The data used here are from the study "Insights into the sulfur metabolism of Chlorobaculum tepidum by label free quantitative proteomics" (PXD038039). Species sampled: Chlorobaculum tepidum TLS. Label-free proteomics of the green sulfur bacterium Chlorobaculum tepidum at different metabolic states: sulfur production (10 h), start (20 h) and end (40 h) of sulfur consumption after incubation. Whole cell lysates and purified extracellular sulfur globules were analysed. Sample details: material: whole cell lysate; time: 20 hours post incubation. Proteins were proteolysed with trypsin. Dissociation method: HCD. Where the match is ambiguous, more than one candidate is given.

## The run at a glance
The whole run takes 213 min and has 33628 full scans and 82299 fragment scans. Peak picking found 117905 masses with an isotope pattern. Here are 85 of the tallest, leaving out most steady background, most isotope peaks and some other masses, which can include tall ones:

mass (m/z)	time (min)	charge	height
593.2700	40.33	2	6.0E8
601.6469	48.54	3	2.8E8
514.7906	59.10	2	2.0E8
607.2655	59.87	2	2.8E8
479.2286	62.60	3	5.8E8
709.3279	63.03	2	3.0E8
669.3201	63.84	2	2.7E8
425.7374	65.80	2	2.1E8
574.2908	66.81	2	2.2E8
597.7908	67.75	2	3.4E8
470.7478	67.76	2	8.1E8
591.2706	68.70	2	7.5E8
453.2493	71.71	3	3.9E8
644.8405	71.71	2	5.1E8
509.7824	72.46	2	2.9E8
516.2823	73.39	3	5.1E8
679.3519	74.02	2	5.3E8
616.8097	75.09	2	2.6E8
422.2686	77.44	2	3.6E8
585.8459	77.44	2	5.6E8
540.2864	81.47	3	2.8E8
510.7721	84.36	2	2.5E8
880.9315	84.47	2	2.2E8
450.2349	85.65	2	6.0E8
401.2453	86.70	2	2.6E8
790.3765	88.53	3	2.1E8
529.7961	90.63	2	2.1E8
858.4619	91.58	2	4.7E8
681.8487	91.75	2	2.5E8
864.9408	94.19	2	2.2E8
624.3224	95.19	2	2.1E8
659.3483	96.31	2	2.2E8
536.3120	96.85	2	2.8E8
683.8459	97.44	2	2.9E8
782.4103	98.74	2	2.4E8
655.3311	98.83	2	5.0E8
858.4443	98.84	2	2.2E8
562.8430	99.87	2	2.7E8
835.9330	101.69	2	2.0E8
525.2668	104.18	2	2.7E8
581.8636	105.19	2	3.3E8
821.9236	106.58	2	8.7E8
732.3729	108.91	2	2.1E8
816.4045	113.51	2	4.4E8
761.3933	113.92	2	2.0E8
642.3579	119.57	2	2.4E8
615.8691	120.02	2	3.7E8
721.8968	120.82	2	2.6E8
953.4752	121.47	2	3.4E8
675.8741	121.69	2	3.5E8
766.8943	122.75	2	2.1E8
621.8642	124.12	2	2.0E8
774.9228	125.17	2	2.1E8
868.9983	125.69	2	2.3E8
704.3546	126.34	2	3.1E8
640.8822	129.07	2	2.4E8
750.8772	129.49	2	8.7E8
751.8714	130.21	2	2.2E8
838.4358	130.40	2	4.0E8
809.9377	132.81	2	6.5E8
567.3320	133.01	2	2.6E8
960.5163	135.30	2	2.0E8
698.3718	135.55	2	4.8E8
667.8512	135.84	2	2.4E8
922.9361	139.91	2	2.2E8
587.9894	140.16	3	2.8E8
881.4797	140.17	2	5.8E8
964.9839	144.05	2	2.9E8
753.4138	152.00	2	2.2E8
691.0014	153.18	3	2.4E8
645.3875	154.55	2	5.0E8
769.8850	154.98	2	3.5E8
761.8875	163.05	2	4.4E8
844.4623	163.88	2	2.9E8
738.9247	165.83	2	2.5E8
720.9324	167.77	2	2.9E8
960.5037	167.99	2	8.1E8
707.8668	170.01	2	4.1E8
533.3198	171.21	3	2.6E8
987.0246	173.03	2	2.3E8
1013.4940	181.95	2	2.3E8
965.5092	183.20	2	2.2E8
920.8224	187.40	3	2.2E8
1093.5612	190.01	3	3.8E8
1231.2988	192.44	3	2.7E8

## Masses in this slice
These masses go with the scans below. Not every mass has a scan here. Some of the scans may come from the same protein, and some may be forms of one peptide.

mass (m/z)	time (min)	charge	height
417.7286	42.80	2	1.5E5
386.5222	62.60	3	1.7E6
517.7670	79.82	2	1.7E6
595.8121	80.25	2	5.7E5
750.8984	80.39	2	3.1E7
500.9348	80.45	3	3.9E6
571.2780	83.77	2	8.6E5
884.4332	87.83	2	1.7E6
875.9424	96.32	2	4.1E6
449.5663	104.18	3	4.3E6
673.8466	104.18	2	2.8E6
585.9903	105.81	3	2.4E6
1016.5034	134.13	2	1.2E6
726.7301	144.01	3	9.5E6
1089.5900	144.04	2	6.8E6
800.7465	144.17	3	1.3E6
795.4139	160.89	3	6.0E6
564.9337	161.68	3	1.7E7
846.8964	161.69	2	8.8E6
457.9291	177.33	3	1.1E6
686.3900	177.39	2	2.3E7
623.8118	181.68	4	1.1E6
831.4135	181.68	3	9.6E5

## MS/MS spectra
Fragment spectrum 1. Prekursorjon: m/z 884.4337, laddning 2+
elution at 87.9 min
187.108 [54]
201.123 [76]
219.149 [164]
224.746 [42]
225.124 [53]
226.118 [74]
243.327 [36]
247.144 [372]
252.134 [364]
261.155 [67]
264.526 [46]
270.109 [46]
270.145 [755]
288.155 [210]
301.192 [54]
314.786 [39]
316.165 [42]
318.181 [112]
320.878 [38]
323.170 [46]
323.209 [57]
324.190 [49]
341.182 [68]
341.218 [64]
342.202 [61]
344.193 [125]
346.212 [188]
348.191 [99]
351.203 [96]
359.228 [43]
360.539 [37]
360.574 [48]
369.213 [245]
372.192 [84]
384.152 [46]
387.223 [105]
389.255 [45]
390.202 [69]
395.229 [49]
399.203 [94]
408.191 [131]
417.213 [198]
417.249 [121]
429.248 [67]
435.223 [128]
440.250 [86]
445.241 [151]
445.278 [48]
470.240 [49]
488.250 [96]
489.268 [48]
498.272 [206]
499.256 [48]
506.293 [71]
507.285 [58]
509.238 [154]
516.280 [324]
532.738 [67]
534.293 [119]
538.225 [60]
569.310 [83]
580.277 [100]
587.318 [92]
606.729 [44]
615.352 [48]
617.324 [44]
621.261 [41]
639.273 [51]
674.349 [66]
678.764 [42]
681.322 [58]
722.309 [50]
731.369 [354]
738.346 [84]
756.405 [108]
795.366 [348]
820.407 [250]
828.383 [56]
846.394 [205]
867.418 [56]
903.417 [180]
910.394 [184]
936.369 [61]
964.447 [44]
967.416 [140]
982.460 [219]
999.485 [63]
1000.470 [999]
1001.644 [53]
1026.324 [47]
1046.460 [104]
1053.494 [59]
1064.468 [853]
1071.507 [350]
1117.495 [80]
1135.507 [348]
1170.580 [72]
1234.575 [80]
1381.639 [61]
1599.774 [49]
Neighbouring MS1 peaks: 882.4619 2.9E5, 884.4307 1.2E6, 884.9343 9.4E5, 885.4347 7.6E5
Assignments:
b2+: 187.108
internal APG: 226.118
y3+: 261.155
internal PGN[Deamidated]: 270.109
b3-H2O+: 270.145
b3+: 288.155
internal FVA: 318.181
y4-CH4SO+: 344.193
internal VFV: 346.212
internal TVF: 348.191
a4+: 359.228
b4-H2O+: 369.213
internal PGN[Deamidated]GG: 384.152
b4+: 387.223
y4+: 408.191
internal VFVA: 417.249
internal STVF: 435.223
y5-CH4SO+: 445.241
y5+: 509.238
b5-H2O+: 516.280
y12++: 532.738
b5+: 534.293
y6+: 580.277
b6-H2O+: 615.352
y7-CH4SO+: 617.324
y8-CH4SO+: 674.349
y7+: 681.322
y9-CH4SO+: 731.369
y8+: 738.346
y9+: 795.366
y10-CH4SO+: 846.394
y11-CH4SO+: 903.417
y10+: 910.394
y11+: 967.416
y12-CH4SO+: 1000.470
y12-H2O+: 1046.460
y12+: 1064.468
y13-CH4SO+: 1071.507
y13-H2O+: 1117.495
y13+: 1135.507
b13-H2O+: 1170.580
y14+: 1234.575
y15+: 1381.639
Peptide candidates: {"VSTVFVAPGN[Deamidated]GGTATM[Oxidation]GGK": 0.99}

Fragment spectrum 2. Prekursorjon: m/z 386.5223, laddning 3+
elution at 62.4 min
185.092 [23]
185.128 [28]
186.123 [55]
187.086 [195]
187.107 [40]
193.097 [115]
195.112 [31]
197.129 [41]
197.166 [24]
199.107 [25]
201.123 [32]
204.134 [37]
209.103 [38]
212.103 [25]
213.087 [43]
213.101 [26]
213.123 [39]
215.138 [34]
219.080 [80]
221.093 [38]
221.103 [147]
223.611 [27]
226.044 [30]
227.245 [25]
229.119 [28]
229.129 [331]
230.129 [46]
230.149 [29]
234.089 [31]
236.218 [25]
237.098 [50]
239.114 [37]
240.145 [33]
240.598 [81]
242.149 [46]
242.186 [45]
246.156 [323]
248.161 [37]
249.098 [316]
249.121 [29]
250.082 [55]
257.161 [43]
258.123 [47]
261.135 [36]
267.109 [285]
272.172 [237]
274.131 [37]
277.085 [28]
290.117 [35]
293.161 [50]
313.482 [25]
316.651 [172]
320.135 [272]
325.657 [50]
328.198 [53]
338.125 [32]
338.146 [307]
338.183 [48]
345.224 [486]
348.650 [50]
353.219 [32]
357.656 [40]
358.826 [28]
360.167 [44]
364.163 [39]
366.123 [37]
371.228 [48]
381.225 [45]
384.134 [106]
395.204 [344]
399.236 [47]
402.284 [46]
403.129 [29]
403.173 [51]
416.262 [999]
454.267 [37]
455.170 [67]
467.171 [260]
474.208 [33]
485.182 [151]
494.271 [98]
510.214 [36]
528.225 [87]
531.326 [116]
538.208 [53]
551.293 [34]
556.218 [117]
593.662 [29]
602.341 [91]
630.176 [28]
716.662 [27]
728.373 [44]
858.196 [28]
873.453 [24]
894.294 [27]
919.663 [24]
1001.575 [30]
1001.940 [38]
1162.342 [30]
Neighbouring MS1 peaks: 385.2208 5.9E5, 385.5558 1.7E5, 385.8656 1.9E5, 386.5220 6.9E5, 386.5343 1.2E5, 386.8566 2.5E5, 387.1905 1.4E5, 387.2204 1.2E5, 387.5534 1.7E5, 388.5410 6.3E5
Assignments:
internal HA: 209.103
internal AM[Oxidation]: 219.080
y2-NH3+: 229.129
internal AW-CO: 230.129
b4-H2O++: 234.089
a2+: 239.114
internal AVA: 242.149
y2+: 246.156
b2-H2O+: 249.098
internal AW: 258.123
b2+: 267.109
internal AM[Oxidation]A: 290.117
y5-NH3++: 293.161
b3-H2O+: 320.135
y3-NH3+: 328.198
b3+: 338.146
y3+: 345.224
y4-NH3+: 399.236
y4+: 416.262
b4-H2O+: 467.171
b4+: 485.182
a5+: 528.225
b5-H2O+: 538.208
b5+: 556.218
y5+: 602.341
Peptide candidates: {"EHAM[Oxidation]AWAVAR": 0.99}

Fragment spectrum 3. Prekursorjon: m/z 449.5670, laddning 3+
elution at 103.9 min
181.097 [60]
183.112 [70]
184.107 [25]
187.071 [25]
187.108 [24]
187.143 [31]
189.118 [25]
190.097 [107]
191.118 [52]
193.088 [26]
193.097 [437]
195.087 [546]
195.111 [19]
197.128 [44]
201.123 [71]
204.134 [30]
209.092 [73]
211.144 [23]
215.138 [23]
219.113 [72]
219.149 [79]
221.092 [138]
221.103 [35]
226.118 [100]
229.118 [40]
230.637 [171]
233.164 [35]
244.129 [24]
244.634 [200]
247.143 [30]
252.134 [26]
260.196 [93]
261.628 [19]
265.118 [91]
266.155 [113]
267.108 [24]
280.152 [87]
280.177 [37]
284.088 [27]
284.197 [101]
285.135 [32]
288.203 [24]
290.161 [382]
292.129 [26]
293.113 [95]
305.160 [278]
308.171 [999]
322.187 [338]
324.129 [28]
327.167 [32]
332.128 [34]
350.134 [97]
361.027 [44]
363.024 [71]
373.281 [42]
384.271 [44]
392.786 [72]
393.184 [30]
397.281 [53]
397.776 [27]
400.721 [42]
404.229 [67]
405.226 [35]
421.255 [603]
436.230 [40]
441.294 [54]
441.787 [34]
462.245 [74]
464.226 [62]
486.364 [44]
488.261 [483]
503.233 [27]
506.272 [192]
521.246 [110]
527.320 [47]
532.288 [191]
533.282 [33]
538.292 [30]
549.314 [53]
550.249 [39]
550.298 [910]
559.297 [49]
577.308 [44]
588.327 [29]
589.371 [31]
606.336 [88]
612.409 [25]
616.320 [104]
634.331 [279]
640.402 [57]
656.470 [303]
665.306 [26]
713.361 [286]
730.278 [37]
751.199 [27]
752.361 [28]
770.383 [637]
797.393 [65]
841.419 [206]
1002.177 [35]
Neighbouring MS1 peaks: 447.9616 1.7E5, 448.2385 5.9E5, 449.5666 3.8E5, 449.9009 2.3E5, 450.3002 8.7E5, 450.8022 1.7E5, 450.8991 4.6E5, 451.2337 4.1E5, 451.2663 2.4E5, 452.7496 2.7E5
Assignments:
internal GY-CO: 193.097
b2+: 195.087
internal EV-CO: 201.123
internal IP: 211.144
internal VF-CO: 219.149
internal GY: 221.092
internal EV: 229.118
b5-H2O++: 244.634
internal VF: 247.143
internal YE-CO: 265.118
b6-H2O++: 280.152
a3+: 280.177
b3-H2O+: 290.161
internal AGY: 292.129
internal YE: 293.113
y2-NH3+: 305.160
b3+: 308.171
y2+: 322.187
internal PTAG: 327.167
internal GYE: 350.134
y3-NH3+: 404.229
b4+: 405.226
y3+: 421.255
b5-H2O+: 488.261
b5+: 506.272
y4-H2O+: 532.288
a6+: 549.314
y4+: 550.298
b6-H2O+: 559.297
b6+: 577.308
a7+: 606.336
b7-H2O+: 616.320
b7+: 634.331
y5+: 713.361
y6+: 770.383
b8+: 797.393
y7+: 841.419
Peptide candidates: {"HGIPTAGYEVFR": 0.99}
Likely also present: DKGLLLLK, 2+, precursor 450.30. Ions: b2+ 244.129, y2+ 260.196, y3+ 373.281, y4+ 486.364, b5+ 527.320, b6+ 640.402, y6+ 656.470

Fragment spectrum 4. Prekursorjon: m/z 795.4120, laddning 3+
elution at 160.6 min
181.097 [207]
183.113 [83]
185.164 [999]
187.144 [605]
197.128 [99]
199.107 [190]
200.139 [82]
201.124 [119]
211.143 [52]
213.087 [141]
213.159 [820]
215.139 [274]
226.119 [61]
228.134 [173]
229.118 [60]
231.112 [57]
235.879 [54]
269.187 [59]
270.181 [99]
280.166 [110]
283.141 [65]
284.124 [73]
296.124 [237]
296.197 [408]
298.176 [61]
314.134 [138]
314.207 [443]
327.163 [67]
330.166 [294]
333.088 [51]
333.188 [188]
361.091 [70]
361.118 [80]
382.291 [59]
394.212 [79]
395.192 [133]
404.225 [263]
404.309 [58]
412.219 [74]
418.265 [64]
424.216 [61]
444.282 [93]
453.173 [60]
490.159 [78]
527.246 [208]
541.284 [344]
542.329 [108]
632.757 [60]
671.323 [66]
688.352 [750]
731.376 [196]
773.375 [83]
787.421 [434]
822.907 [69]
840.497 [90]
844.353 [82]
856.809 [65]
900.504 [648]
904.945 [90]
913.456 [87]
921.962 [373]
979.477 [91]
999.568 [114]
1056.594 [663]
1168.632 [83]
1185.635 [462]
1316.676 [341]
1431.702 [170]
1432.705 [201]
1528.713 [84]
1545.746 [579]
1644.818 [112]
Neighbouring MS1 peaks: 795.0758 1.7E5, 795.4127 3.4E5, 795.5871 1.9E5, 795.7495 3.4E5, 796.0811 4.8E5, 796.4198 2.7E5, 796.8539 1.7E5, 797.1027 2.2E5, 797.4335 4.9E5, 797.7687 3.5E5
Assignments:
internal PT-H2O: 181.097
internal TV-H2O: 183.113
a2+: 185.164
internal IT-CO: 187.144
internal IT-H2O: 197.128
internal PT: 199.107
internal TV: 201.124
internal DP: 213.087
b2+: 213.159
internal IT: 215.139
internal ID: 229.118
internal GVL: 270.181
internal PTV-H2O: 280.166
internal DPT-H2O: 296.124
b3-H2O+: 296.197
internal PTV: 298.176
internal DPT: 314.134
b3+: 314.207
internal TID: 330.166
y3+: 333.188
internal NDM: 361.118
y7++: 394.212
y4+: 404.225
internal PTVN: 412.219
internal NDME: 490.159
internal PTVND: 527.246
y5+: 541.284
y6-NH3+: 671.323
y6+: 688.352
y14++: 773.375
y7+: 787.421
y15++: 822.907
y8+: 900.504
y17-NH3++: 913.456
y17++: 921.962
y18++: 979.477
y9+: 999.568
y10+: 1056.594
y11+: 1185.635
y12+: 1316.676
y13+: 1431.702
y13+ M+1: 1432.705
y14-NH3+: 1528.713
y14+: 1545.746
y15+: 1644.818
Peptide candidates: {"VITIDPTVNDMEGVLVFHAGTR": 0.99}

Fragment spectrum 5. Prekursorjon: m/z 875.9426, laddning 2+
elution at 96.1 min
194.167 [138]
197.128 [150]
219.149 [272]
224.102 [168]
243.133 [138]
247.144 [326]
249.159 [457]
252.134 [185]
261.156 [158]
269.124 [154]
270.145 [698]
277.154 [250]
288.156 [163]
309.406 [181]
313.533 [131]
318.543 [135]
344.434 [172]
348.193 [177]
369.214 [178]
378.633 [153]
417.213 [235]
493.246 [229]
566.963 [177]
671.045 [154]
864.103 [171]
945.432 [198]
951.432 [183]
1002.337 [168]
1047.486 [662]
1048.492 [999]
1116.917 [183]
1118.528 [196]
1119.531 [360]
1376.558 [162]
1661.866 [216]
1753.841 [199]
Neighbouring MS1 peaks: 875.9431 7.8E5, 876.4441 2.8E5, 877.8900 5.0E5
Relative to scan 1, this peptide measures about 16.98 Da lighter. Shared peaks include scan 1's b3+ and y3+. Shifted by that mass: scan 1's y12+ to 1047.486, y13+ to 1118.528.
Assignments:
y3+: 261.156
internal PGN: 269.124
b3-H2O+: 270.145
b3+: 288.156
internal TVF: 348.193
b4-H2O+: 369.214
y5+: 493.246
y12+: 1047.486
y13+: 1118.528
Peptide candidates: {"VSTVFVAPGNGGTATMGGK": 0.90}

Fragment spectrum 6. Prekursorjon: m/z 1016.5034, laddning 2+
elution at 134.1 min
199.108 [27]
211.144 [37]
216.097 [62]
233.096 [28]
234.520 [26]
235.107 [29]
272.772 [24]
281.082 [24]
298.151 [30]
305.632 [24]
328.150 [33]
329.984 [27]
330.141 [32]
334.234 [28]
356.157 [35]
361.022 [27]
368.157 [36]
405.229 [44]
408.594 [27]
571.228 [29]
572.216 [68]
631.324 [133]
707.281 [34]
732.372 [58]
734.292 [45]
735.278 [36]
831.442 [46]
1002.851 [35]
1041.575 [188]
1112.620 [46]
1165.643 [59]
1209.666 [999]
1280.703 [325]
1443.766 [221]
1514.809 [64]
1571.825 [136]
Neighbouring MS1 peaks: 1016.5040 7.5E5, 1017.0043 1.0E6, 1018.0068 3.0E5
Assignments:
internal TP: 199.108
internal PL: 211.144
b2+: 216.097
internal AY: 235.107
internal TPE: 328.150
b4+: 330.141
y3+: 405.229
b7-H2O+: 571.228
b7-NH3+: 572.216
y5+: 631.324
y6+: 732.372
b8-H2O+: 734.292
b8-NH3+: 735.278
y7+: 831.442
y9+: 1041.575
y10+: 1112.620
y11+: 1209.666
y12+: 1280.703
y13+: 1443.766
y14+: 1514.809
y15+: 1571.825
Peptide candidates: {"NTGGMGAYAPAPLVTPEVMR": 0.99}

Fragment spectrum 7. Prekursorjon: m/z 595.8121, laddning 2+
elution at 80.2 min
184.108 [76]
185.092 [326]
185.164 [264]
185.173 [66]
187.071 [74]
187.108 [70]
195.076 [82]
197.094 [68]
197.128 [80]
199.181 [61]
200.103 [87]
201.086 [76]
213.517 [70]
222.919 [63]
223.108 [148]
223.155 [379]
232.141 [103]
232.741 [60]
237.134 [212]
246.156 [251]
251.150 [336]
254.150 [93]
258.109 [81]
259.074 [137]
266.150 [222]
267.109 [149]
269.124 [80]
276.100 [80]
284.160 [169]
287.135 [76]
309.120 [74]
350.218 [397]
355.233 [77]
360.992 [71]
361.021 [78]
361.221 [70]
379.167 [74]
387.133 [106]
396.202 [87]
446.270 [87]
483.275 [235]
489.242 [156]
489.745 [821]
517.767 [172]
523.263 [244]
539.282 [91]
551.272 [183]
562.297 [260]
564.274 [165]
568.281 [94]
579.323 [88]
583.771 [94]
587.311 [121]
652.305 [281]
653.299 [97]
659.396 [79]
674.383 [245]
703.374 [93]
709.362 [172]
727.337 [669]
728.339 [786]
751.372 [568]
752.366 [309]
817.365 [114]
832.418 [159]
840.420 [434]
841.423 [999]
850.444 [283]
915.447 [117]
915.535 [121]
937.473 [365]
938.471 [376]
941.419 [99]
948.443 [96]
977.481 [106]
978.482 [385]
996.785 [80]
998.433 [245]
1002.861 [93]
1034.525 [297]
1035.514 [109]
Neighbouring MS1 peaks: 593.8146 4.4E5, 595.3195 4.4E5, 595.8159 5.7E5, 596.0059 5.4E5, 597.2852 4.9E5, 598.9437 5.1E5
Assignments:
y2+: 246.156
b3+: 254.150
y9++: 517.767
y4+: 523.263
y5+: 652.305
y6+: 751.372
y7+: 850.444
y8+: 937.473
y8+ M+1: 938.471
y9+: 1034.525
Peptide candidates: {"GVPSVVEYNAR": 0.99}

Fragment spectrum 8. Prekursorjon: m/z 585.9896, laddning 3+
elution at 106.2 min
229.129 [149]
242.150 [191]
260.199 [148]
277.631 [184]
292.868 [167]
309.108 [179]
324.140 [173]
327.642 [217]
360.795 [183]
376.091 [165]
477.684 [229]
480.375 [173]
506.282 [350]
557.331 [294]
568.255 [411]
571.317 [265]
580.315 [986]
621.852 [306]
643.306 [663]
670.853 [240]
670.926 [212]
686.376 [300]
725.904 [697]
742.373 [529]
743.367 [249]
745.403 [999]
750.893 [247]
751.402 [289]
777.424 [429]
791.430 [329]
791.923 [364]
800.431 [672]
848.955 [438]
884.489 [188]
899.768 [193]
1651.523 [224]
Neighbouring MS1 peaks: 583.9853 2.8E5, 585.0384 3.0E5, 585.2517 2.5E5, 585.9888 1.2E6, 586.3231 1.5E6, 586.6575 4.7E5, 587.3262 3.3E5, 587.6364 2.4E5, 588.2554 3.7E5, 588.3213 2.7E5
Assignments:
internal LAG: 242.150
b8++: 506.282
y10++: 557.331
precursor-NH3+++: 580.315
y11++: 621.852
b5+: 643.306
y12++: 686.376
b13++: 725.904
b6+: 742.373
y7+: 745.403
y13++: 750.893
b14++: 791.430
y14-NH3++: 791.923
y14++: 800.431
Peptide candidates: {"RVEEEVIRPTLAGMR": 0.99}

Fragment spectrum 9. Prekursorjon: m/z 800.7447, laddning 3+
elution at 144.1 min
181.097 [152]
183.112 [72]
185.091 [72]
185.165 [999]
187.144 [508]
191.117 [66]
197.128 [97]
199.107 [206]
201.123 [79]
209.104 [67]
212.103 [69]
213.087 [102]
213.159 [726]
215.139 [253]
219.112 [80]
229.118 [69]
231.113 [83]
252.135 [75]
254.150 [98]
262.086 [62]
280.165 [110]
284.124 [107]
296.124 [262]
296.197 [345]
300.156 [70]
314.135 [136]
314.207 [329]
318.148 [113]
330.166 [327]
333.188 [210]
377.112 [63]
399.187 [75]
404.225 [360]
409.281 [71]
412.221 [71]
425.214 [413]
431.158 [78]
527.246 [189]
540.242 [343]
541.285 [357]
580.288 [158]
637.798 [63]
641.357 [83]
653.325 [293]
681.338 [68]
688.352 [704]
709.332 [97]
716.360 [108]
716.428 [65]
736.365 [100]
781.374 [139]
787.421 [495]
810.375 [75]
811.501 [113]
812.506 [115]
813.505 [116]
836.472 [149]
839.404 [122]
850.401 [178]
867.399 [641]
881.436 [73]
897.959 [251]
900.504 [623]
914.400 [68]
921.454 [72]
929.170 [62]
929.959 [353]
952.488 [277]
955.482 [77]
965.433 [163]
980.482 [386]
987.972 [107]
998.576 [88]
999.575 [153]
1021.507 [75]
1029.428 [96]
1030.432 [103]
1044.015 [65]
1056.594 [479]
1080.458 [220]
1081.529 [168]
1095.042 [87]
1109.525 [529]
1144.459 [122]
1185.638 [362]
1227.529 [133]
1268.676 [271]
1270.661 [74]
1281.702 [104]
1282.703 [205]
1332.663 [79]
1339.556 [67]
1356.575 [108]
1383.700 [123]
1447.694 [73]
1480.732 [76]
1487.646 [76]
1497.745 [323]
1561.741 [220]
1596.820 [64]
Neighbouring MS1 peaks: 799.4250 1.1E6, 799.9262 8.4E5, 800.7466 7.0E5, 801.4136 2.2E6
Against scan 4, this peptide measures about 16.00 Da heavier. The peaks in common include scan 4's y4+, y5+, y6+, y7+, y8+, y9+, y10+ and y11+. Shifted by that mass, divided by the ion's charge: scan 4's y12+ to 1332.663, y13+ to 1447.694, y14+ to 1561.741, y14++ to 781.374, y17++ to 929.959.
Assignments:
a2+: 185.165
b2+: 213.159
internal DPT-H2O: 296.124
b3-H2O+: 296.197
internal DPT: 314.135
b3+: 314.207
internal TID: 330.166
y3+: 333.188
internal NDM[Oxidation]: 377.112
y4+: 404.225
b4-H2O+: 409.281
internal PTVN: 412.221
internal PTVND: 527.246
y5+: 541.285
y6+: 688.352
y14++: 781.374
y7+: 787.421
y16++: 881.436
y17-CH4SO++: 897.959
y8+: 900.504
y17-NH3++: 921.454
y17++: 929.959
y9+: 999.575
y19++: 1044.015
y10+: 1056.594
y11+: 1185.638
y12-CH4SO+: 1268.676
y12+: 1332.663
y13-CH4SO+: 1383.700
y13+: 1447.694
y14-CH4SO+: 1497.745
y14+: 1561.741
y15-CH4SO+: 1596.820
Peptide candidates: {"VITIDPTVNDM[Oxidation]EGVLVFHAGTR": 0.99}
Likely also present: RFFEETGLEFDDNM[Oxidation]IDSYR, 3+, precursor 800.69. Ions: y3+ 425.214, y4+ 540.242, b4+ 580.288, y5+ 653.325, b5+ 709.332, b6+ 810.375, b7+ 867.399, y7+ 914.400, b8+ 980.482, y8+ 1029.428, b9+ 1109.525, y9+ 1144.459

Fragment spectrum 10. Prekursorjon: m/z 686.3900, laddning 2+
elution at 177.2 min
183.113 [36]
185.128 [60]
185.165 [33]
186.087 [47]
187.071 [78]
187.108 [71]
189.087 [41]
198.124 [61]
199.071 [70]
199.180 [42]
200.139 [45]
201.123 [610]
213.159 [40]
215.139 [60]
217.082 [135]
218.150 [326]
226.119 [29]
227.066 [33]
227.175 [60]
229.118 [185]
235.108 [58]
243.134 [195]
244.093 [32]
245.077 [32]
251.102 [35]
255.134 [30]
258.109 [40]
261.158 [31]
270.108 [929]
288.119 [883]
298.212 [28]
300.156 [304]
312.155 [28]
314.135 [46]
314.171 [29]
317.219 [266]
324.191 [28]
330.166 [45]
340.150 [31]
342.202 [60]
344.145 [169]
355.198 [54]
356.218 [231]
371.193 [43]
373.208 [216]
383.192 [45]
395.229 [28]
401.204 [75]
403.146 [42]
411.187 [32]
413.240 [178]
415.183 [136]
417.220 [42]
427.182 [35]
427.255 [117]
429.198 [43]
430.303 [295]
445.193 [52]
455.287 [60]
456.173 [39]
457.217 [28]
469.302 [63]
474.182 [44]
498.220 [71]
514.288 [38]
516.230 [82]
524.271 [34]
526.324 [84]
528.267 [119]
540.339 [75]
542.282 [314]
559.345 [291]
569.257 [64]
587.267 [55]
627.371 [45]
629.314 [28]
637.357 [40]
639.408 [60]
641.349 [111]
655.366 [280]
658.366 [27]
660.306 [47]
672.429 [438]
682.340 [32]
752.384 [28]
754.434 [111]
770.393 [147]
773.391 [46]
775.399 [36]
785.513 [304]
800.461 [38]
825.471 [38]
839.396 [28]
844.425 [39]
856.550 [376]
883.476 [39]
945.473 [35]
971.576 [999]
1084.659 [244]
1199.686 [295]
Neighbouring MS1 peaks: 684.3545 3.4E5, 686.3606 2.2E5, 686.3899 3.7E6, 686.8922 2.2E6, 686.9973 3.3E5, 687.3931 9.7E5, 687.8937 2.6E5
Assignments:
internal AL: 185.128
internal LV-CO: 185.165
internal DA: 187.071
internal TD-CO: 189.087
internal TD-H2O: 199.071
internal LL-CO: 199.180
y2-H2O+: 200.139
y2-NH3+: 201.123
internal LV: 213.159
internal LE-CO: 215.139
internal TD: 217.082
y2+: 218.150
internal LL: 227.175
internal DI: 229.118
internal LE: 243.134
b3-H2O+: 270.108
b3+: 288.119
internal ALL: 298.212
internal IDA: 300.156
internal TDI-H2O: 312.155
y3+: 317.219
internal ELV-H2O: 324.191
internal TDI: 330.166
internal ELV: 342.202
internal DID: 344.145
internal LLE: 356.218
a4+: 373.208
b4-H2O+: 383.192
b4+: 401.204
internal IDAL: 413.240
internal DIDA: 415.183
internal ALLE: 427.255
y4+: 430.303
internal TDID: 445.193
internal LELV: 455.287
internal LLEL: 469.302
b5-H2O+: 498.220
b5+: 516.230
y5+: 559.345
b6-H2O+: 569.257
b6+: 587.267
y6+: 672.429
b7-H2O+: 682.340
y7+: 785.513
y8+: 856.550
y9+: 971.576
y10+: 1084.659
y11+: 1199.686
Peptide candidates: {"ATDIDALLELVAK": 0.99}

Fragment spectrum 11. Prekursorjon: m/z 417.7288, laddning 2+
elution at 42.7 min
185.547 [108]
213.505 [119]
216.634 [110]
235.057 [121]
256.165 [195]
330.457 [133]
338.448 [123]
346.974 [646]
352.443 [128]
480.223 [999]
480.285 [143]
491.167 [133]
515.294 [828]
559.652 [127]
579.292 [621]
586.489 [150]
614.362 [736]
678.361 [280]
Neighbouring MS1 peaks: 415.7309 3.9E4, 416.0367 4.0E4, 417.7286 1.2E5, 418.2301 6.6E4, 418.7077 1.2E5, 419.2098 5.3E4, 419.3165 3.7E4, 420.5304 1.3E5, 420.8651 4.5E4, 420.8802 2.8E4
Assignments:
b3+: 256.165
y4+: 480.223
y5-CH4SO+: 515.294
y5+: 579.292
y6-CH4SO+: 614.362
y6+: 678.361
Peptide candidates: {"GVVVAM[Oxidation]SR": 0.90}

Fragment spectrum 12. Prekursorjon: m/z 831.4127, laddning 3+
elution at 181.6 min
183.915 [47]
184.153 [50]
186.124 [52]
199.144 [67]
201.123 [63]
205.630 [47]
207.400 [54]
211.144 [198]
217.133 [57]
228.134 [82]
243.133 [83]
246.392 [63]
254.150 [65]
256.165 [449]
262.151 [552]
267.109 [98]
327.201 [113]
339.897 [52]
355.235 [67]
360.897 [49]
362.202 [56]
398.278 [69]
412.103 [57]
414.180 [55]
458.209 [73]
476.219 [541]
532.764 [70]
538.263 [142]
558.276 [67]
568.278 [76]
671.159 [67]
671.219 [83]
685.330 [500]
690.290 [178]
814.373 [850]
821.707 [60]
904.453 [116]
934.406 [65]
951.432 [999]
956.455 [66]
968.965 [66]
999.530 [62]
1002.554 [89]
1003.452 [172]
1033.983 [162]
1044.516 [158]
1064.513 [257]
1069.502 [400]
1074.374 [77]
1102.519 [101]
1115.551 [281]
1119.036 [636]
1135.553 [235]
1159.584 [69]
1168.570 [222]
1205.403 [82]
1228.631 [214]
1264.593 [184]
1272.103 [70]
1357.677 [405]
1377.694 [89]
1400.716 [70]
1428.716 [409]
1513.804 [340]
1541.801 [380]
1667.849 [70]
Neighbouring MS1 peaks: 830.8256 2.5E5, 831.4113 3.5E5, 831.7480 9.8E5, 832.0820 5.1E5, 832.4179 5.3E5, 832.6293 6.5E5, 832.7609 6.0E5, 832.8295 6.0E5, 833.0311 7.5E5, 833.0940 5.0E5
Assignments:
internal VV: 199.144
internal LE: 243.133
b3+: 256.165
y2+: 262.151
internal HE: 267.109
b4+: 355.235
internal HEF: 414.180
y7++: 476.219
y8++: 532.764
y4+: 538.263
b11++: 558.276
y9++: 568.278
y5+: 685.330
y6+: 814.373
b17++: 904.453
y7-NH3+: 934.406
y7+: 951.432
y17++: 1033.983
b10+: 1044.516
y8+: 1064.513
y18++: 1069.502
b11+: 1115.551
y19++: 1119.036
y9+: 1135.553
y20++: 1168.570
b12+: 1228.631
y10+: 1264.593
b13+: 1357.677
a14+: 1400.716
b14+: 1428.716
a15+: 1513.804
b15+: 1541.801
Peptide candidates: {"GVVVAMSRDEALEAIHEFFESR": 0.99}

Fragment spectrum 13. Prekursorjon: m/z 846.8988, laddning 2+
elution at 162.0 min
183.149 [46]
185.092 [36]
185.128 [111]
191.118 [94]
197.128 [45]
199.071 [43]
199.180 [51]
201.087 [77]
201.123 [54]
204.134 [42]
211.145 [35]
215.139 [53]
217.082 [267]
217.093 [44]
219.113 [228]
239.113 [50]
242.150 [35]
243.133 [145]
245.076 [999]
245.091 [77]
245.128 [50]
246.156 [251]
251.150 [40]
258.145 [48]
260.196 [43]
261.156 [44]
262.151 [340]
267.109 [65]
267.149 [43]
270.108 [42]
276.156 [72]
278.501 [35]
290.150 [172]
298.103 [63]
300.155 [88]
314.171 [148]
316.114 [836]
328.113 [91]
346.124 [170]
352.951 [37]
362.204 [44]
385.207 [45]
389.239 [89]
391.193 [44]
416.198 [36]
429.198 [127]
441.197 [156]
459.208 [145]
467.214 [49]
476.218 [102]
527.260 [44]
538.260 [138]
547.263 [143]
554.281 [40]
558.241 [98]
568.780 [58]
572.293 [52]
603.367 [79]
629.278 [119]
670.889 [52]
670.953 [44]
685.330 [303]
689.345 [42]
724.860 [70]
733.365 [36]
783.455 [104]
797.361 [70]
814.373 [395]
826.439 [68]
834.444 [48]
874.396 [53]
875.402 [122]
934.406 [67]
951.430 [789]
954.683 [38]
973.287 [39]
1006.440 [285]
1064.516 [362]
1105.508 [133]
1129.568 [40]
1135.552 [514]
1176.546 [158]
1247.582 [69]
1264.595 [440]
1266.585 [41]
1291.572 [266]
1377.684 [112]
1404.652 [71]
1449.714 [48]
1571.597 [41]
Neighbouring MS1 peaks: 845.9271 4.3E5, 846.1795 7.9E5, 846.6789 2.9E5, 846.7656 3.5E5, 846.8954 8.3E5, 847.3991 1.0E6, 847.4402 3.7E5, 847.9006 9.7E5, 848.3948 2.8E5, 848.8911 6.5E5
Against scan 12, the neutral mass is about 799.43 Da lighter. Shared peaks include scan 12's y4+, y5+, y6+, y7+, y7++, y8+, y9+ and y10+. Moved by the same mass: that scan's b10+ to 245.076 (b2+ here), b11+ to 316.114 (b3+ here), b12+ to 429.198 (b4+ here), b13+ to 558.241 (b5+ here), b14+ to 629.278 (b6+ here).
Assignments:
internal AL: 185.128
internal EA: 201.087
internal LE-CO: 215.139
a2+: 217.082
internal HE-CO: 239.113
internal LE: 243.133
b2+: 245.076
internal IH: 251.150
y2+: 262.151
internal HE: 267.109
b3-H2O+: 298.103
internal EAL: 314.171
b3+: 316.114
internal ALEA: 385.207
y3+: 391.193
b4+: 429.198
y7-H2O++: 467.214
y7++: 476.218
internal IHEF: 527.260
y4+: 538.260
b5+: 558.241
b6+: 629.278
y5+: 685.330
y11++: 689.345
y12++: 724.860
y6+: 814.373
y7-NH3+: 934.406
y7+: 951.430
y8+: 1064.516
y9+: 1135.552
y10+: 1264.595
y11+: 1377.684
Peptide candidates: {"DEALEAIHEFFESR": 0.99}
Likely also present: FAALDAVMNVDWDAR, 2+, precursor 847.40. Ions: b2+ 219.113, y2+ 246.156, b3+ 290.150, y4+ 547.263, y7+ 875.402, y8+ 1006.440, y9+ 1105.508, y10+ 1176.546, y11+ 1291.572, y12+ 1404.652

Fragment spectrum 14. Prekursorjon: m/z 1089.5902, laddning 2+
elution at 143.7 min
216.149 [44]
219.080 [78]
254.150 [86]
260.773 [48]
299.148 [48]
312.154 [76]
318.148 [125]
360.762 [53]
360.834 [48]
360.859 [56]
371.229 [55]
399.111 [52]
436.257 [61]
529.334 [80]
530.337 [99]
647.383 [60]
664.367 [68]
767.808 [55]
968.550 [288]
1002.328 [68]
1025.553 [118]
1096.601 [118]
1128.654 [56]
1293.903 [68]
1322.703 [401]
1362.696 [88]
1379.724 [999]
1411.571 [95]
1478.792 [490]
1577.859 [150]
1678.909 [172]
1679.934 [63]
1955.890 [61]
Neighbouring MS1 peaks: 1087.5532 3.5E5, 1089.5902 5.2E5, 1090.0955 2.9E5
Assignments:
internal VGP: 254.150
b3-H2O+: 312.154
internal SIGL: 371.229
y9+: 968.550
y10+: 1096.601
y12+: 1322.703
y13-NH3+: 1362.696
y13+: 1379.724
y14+: 1478.792
y15+: 1577.859
y16+: 1678.909
Peptide candidates: {"ESIGLTVVGPEQPLEAGIVNR": 0.90}

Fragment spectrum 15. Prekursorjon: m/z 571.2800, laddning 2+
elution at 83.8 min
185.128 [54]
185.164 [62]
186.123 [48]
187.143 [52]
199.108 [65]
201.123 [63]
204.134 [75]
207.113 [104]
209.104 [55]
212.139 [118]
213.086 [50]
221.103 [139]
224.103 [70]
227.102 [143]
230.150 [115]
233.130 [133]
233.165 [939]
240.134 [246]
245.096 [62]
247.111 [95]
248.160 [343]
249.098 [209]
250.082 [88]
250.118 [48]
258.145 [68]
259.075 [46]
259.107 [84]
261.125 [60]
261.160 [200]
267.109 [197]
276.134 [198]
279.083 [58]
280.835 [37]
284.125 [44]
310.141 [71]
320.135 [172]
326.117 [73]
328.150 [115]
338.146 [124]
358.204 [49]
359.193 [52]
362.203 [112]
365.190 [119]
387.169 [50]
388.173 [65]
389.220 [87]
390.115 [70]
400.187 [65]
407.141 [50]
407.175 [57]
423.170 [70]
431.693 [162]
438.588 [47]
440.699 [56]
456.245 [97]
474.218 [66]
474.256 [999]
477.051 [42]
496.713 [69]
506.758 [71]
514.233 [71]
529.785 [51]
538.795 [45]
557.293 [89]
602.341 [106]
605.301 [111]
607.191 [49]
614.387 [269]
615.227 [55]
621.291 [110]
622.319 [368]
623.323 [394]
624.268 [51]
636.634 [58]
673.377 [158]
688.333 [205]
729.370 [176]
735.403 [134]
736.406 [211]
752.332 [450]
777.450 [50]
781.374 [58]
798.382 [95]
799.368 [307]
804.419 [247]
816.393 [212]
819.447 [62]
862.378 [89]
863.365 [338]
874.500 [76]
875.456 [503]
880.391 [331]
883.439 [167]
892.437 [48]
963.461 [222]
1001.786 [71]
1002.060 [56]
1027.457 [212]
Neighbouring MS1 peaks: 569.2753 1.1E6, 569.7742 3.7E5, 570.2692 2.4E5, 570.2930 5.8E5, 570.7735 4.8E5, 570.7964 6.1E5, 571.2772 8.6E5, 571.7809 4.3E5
Relative to scan 2, this peptide measures about 16.00 Da lighter. The peaks in common include scan 2's b2+, b3+ and y5+.
Assignments:
b2-H2O+: 249.098
b2+: 267.109
b3-H2O+: 320.135
b3+: 338.146
y9++: 506.758
y5+: 602.341
y6+: 673.377
y7+: 804.419
y8+: 875.456
Peptide candidates: {"EHAMAWAVAR": 0.90}
Likely also present: IFQM[Oxidation]MPETK, 2+, precursor 570.77. Ions: y2+ 248.160, b2+ 261.160, b3+ 389.220, y4+ 474.256, y5+ 605.301, y6+ 752.332, y7+ 880.391, y8+ 1027.457

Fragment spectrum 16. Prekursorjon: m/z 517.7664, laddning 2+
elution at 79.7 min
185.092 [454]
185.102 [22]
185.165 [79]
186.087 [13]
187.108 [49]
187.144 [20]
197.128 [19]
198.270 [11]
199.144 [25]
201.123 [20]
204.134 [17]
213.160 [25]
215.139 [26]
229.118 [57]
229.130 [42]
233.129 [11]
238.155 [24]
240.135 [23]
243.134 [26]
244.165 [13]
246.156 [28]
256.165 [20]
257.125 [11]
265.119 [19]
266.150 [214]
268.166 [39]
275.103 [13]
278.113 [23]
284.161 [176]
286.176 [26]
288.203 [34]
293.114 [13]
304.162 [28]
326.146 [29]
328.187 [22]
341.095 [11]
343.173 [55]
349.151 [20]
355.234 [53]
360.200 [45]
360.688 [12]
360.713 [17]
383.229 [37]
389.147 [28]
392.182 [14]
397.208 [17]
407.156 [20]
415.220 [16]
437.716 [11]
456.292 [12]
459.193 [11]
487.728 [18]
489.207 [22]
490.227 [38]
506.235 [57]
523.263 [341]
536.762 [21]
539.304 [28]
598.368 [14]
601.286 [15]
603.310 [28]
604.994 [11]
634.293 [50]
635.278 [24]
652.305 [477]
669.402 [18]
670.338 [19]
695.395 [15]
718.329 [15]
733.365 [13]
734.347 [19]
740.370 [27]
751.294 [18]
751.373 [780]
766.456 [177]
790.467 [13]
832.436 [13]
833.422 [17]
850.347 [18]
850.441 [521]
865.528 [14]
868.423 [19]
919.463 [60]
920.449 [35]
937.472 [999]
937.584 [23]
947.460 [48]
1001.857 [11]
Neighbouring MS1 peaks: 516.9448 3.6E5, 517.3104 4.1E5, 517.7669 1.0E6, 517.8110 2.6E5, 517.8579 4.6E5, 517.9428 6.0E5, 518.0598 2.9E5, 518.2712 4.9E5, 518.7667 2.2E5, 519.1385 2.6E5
Against scan 7, the neutral mass is about 156.09 Da lighter. Recurring here: that scan's y2+, y4+, y5+, y6+, y7+ and y8+.
Assignments:
b2+: 185.092
internal NA: 186.087
internal SV: 187.108
internal VV: 199.144
internal VE-CO: 201.123
internal VE: 229.118
y2-NH3+: 229.130
y2+: 246.156
a3+: 256.165
internal EY-CO: 265.119
b3-H2O+: 266.150
internal SVV-H2O: 268.166
internal EY-H2O: 275.103
internal YN: 278.113
b3+: 284.161
internal SVV: 286.176
internal EY: 293.114
internal VVE: 328.187
y3-NH3+: 343.173
internal YNA: 349.151
a4+: 355.234
y3+: 360.200
b4+: 383.229
internal EYN-H2O: 389.147
internal VEY: 392.182
internal EYN: 407.156
internal SVVE: 415.220
y4-NH3+: 506.235
y4+: 523.263
y5-H2O+: 634.293
y5-NH3+: 635.278
y5+: 652.305
y6-H2O+: 733.365
y6-NH3+: 734.347
y6+: 751.373
y7-H2O+: 832.436
y7-NH3+: 833.422
y7+: 850.441
y8-H2O+: 919.463
y8-NH3+: 920.449
y8+: 937.472
Peptide candidates: {"PSVVEYNAR": 0.99}

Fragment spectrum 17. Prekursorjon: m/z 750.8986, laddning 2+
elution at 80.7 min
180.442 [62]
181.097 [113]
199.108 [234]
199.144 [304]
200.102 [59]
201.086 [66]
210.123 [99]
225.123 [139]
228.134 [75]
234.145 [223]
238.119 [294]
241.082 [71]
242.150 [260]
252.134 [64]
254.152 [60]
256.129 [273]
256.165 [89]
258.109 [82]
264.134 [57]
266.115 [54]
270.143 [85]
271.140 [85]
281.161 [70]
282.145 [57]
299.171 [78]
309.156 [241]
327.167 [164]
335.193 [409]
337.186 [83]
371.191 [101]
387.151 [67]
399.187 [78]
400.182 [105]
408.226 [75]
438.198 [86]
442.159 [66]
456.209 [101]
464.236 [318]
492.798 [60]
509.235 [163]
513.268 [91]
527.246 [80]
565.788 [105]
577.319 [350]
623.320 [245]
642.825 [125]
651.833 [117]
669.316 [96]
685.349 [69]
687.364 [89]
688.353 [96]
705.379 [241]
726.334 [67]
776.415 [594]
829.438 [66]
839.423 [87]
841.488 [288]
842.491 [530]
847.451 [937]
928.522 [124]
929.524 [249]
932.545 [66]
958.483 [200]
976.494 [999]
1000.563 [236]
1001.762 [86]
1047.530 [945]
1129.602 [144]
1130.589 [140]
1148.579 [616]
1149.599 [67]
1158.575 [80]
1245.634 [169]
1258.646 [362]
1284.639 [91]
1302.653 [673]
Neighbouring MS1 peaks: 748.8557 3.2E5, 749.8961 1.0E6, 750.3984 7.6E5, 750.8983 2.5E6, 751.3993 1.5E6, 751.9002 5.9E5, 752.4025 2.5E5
Assignments:
internal PT-H2O: 181.097
internal PT: 199.108
b2+: 199.144
internal AQ: 200.102
internal AE: 201.086
y2+: 234.145
internal GPT-H2O: 238.119
internal QL: 242.150
internal PTA-H2O: 252.134
internal VGP: 254.152
internal GPT: 256.129
b3+: 256.165
internal PTA: 270.143
internal AAQ: 271.140
internal GPTA: 327.167
y3+: 335.193
internal QLE: 371.191
internal PTAE: 399.187
internal EAAQ: 400.182
y4+: 464.236
y11-H2O++: 565.788
y5+: 577.319
y12++: 623.320
y13-H2O++: 642.825
y13++: 651.833
y6-H2O+: 687.364
y6-NH3+: 688.353
y6+: 705.379
y7+: 776.415
y8-H2O+: 829.438
y8+: 847.451
y9-H2O+: 958.483
y9+: 976.494
y10+: 1047.530
y11+: 1148.579
y12+: 1245.634
y13-H2O+: 1284.639
y13+: 1302.653
Peptide candidates: {"VVGPTAEAAQLETSK": 0.99}

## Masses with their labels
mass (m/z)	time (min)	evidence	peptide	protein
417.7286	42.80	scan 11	GVVVAM[Oxidation]SR	purD
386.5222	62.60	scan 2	EHAM[Oxidation]AWAVAR	purD
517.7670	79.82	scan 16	PSVVEYNAR	purD
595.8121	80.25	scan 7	GVPSVVEYNAR	purD
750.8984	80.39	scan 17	VVGPTAEAAQLETSK	purD
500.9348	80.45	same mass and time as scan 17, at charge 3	VVGPTAEAAQLETSK	purD
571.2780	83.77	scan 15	EHAMAWAVAR	purD
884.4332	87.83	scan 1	VSTVFVAPGN[Deamidated]GGTATM[Oxidation]GGK	purD
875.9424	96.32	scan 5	VSTVFVAPGNGGTATMGGK	purD
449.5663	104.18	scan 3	HGIPTAGYEVFR	purD
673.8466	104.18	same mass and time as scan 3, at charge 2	HGIPTAGYEVFR	purD
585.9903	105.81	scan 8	RVEEEVIRPTLAGMR	purD
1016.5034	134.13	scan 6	NTGGMGAYAPAPLVTPEVMR	purD
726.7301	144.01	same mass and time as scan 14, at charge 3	ESIGLTVVGPEQPLEAGIVNR	purD
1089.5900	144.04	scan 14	ESIGLTVVGPEQPLEAGIVNR	purD
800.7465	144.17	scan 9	VITIDPTVNDM[Oxidation]EGVLVFHAGTR	purD
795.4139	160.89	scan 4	VITIDPTVNDMEGVLVFHAGTR	purD
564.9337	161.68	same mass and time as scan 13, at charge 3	DEALEAIHEFFESR	purD
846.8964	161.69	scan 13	DEALEAIHEFFESR	purD
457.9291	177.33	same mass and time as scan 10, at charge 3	ATDIDALLELVAK	purD
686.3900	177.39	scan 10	ATDIDALLELVAK	purD
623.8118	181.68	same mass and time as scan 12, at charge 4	GVVVAMSRDEALEAIHEFFESR	purD
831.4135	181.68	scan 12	GVVVAMSRDEALEAIHEFFESR	purD

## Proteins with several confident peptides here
- Scans 1, 2, 3, 4, 5, 6, 7, 8, 9, 10, 11, 12, 13, 14, 15, 16 and 17: 14 peptides of Phosphoribosylamine--glycine ligase (purD, Q8KBV8). These scans cover residues 12-21, 25-43, 51-84, 92-106, 116-127, 156-177, 228-262, 281-291 and 351-372 of its 425 residues.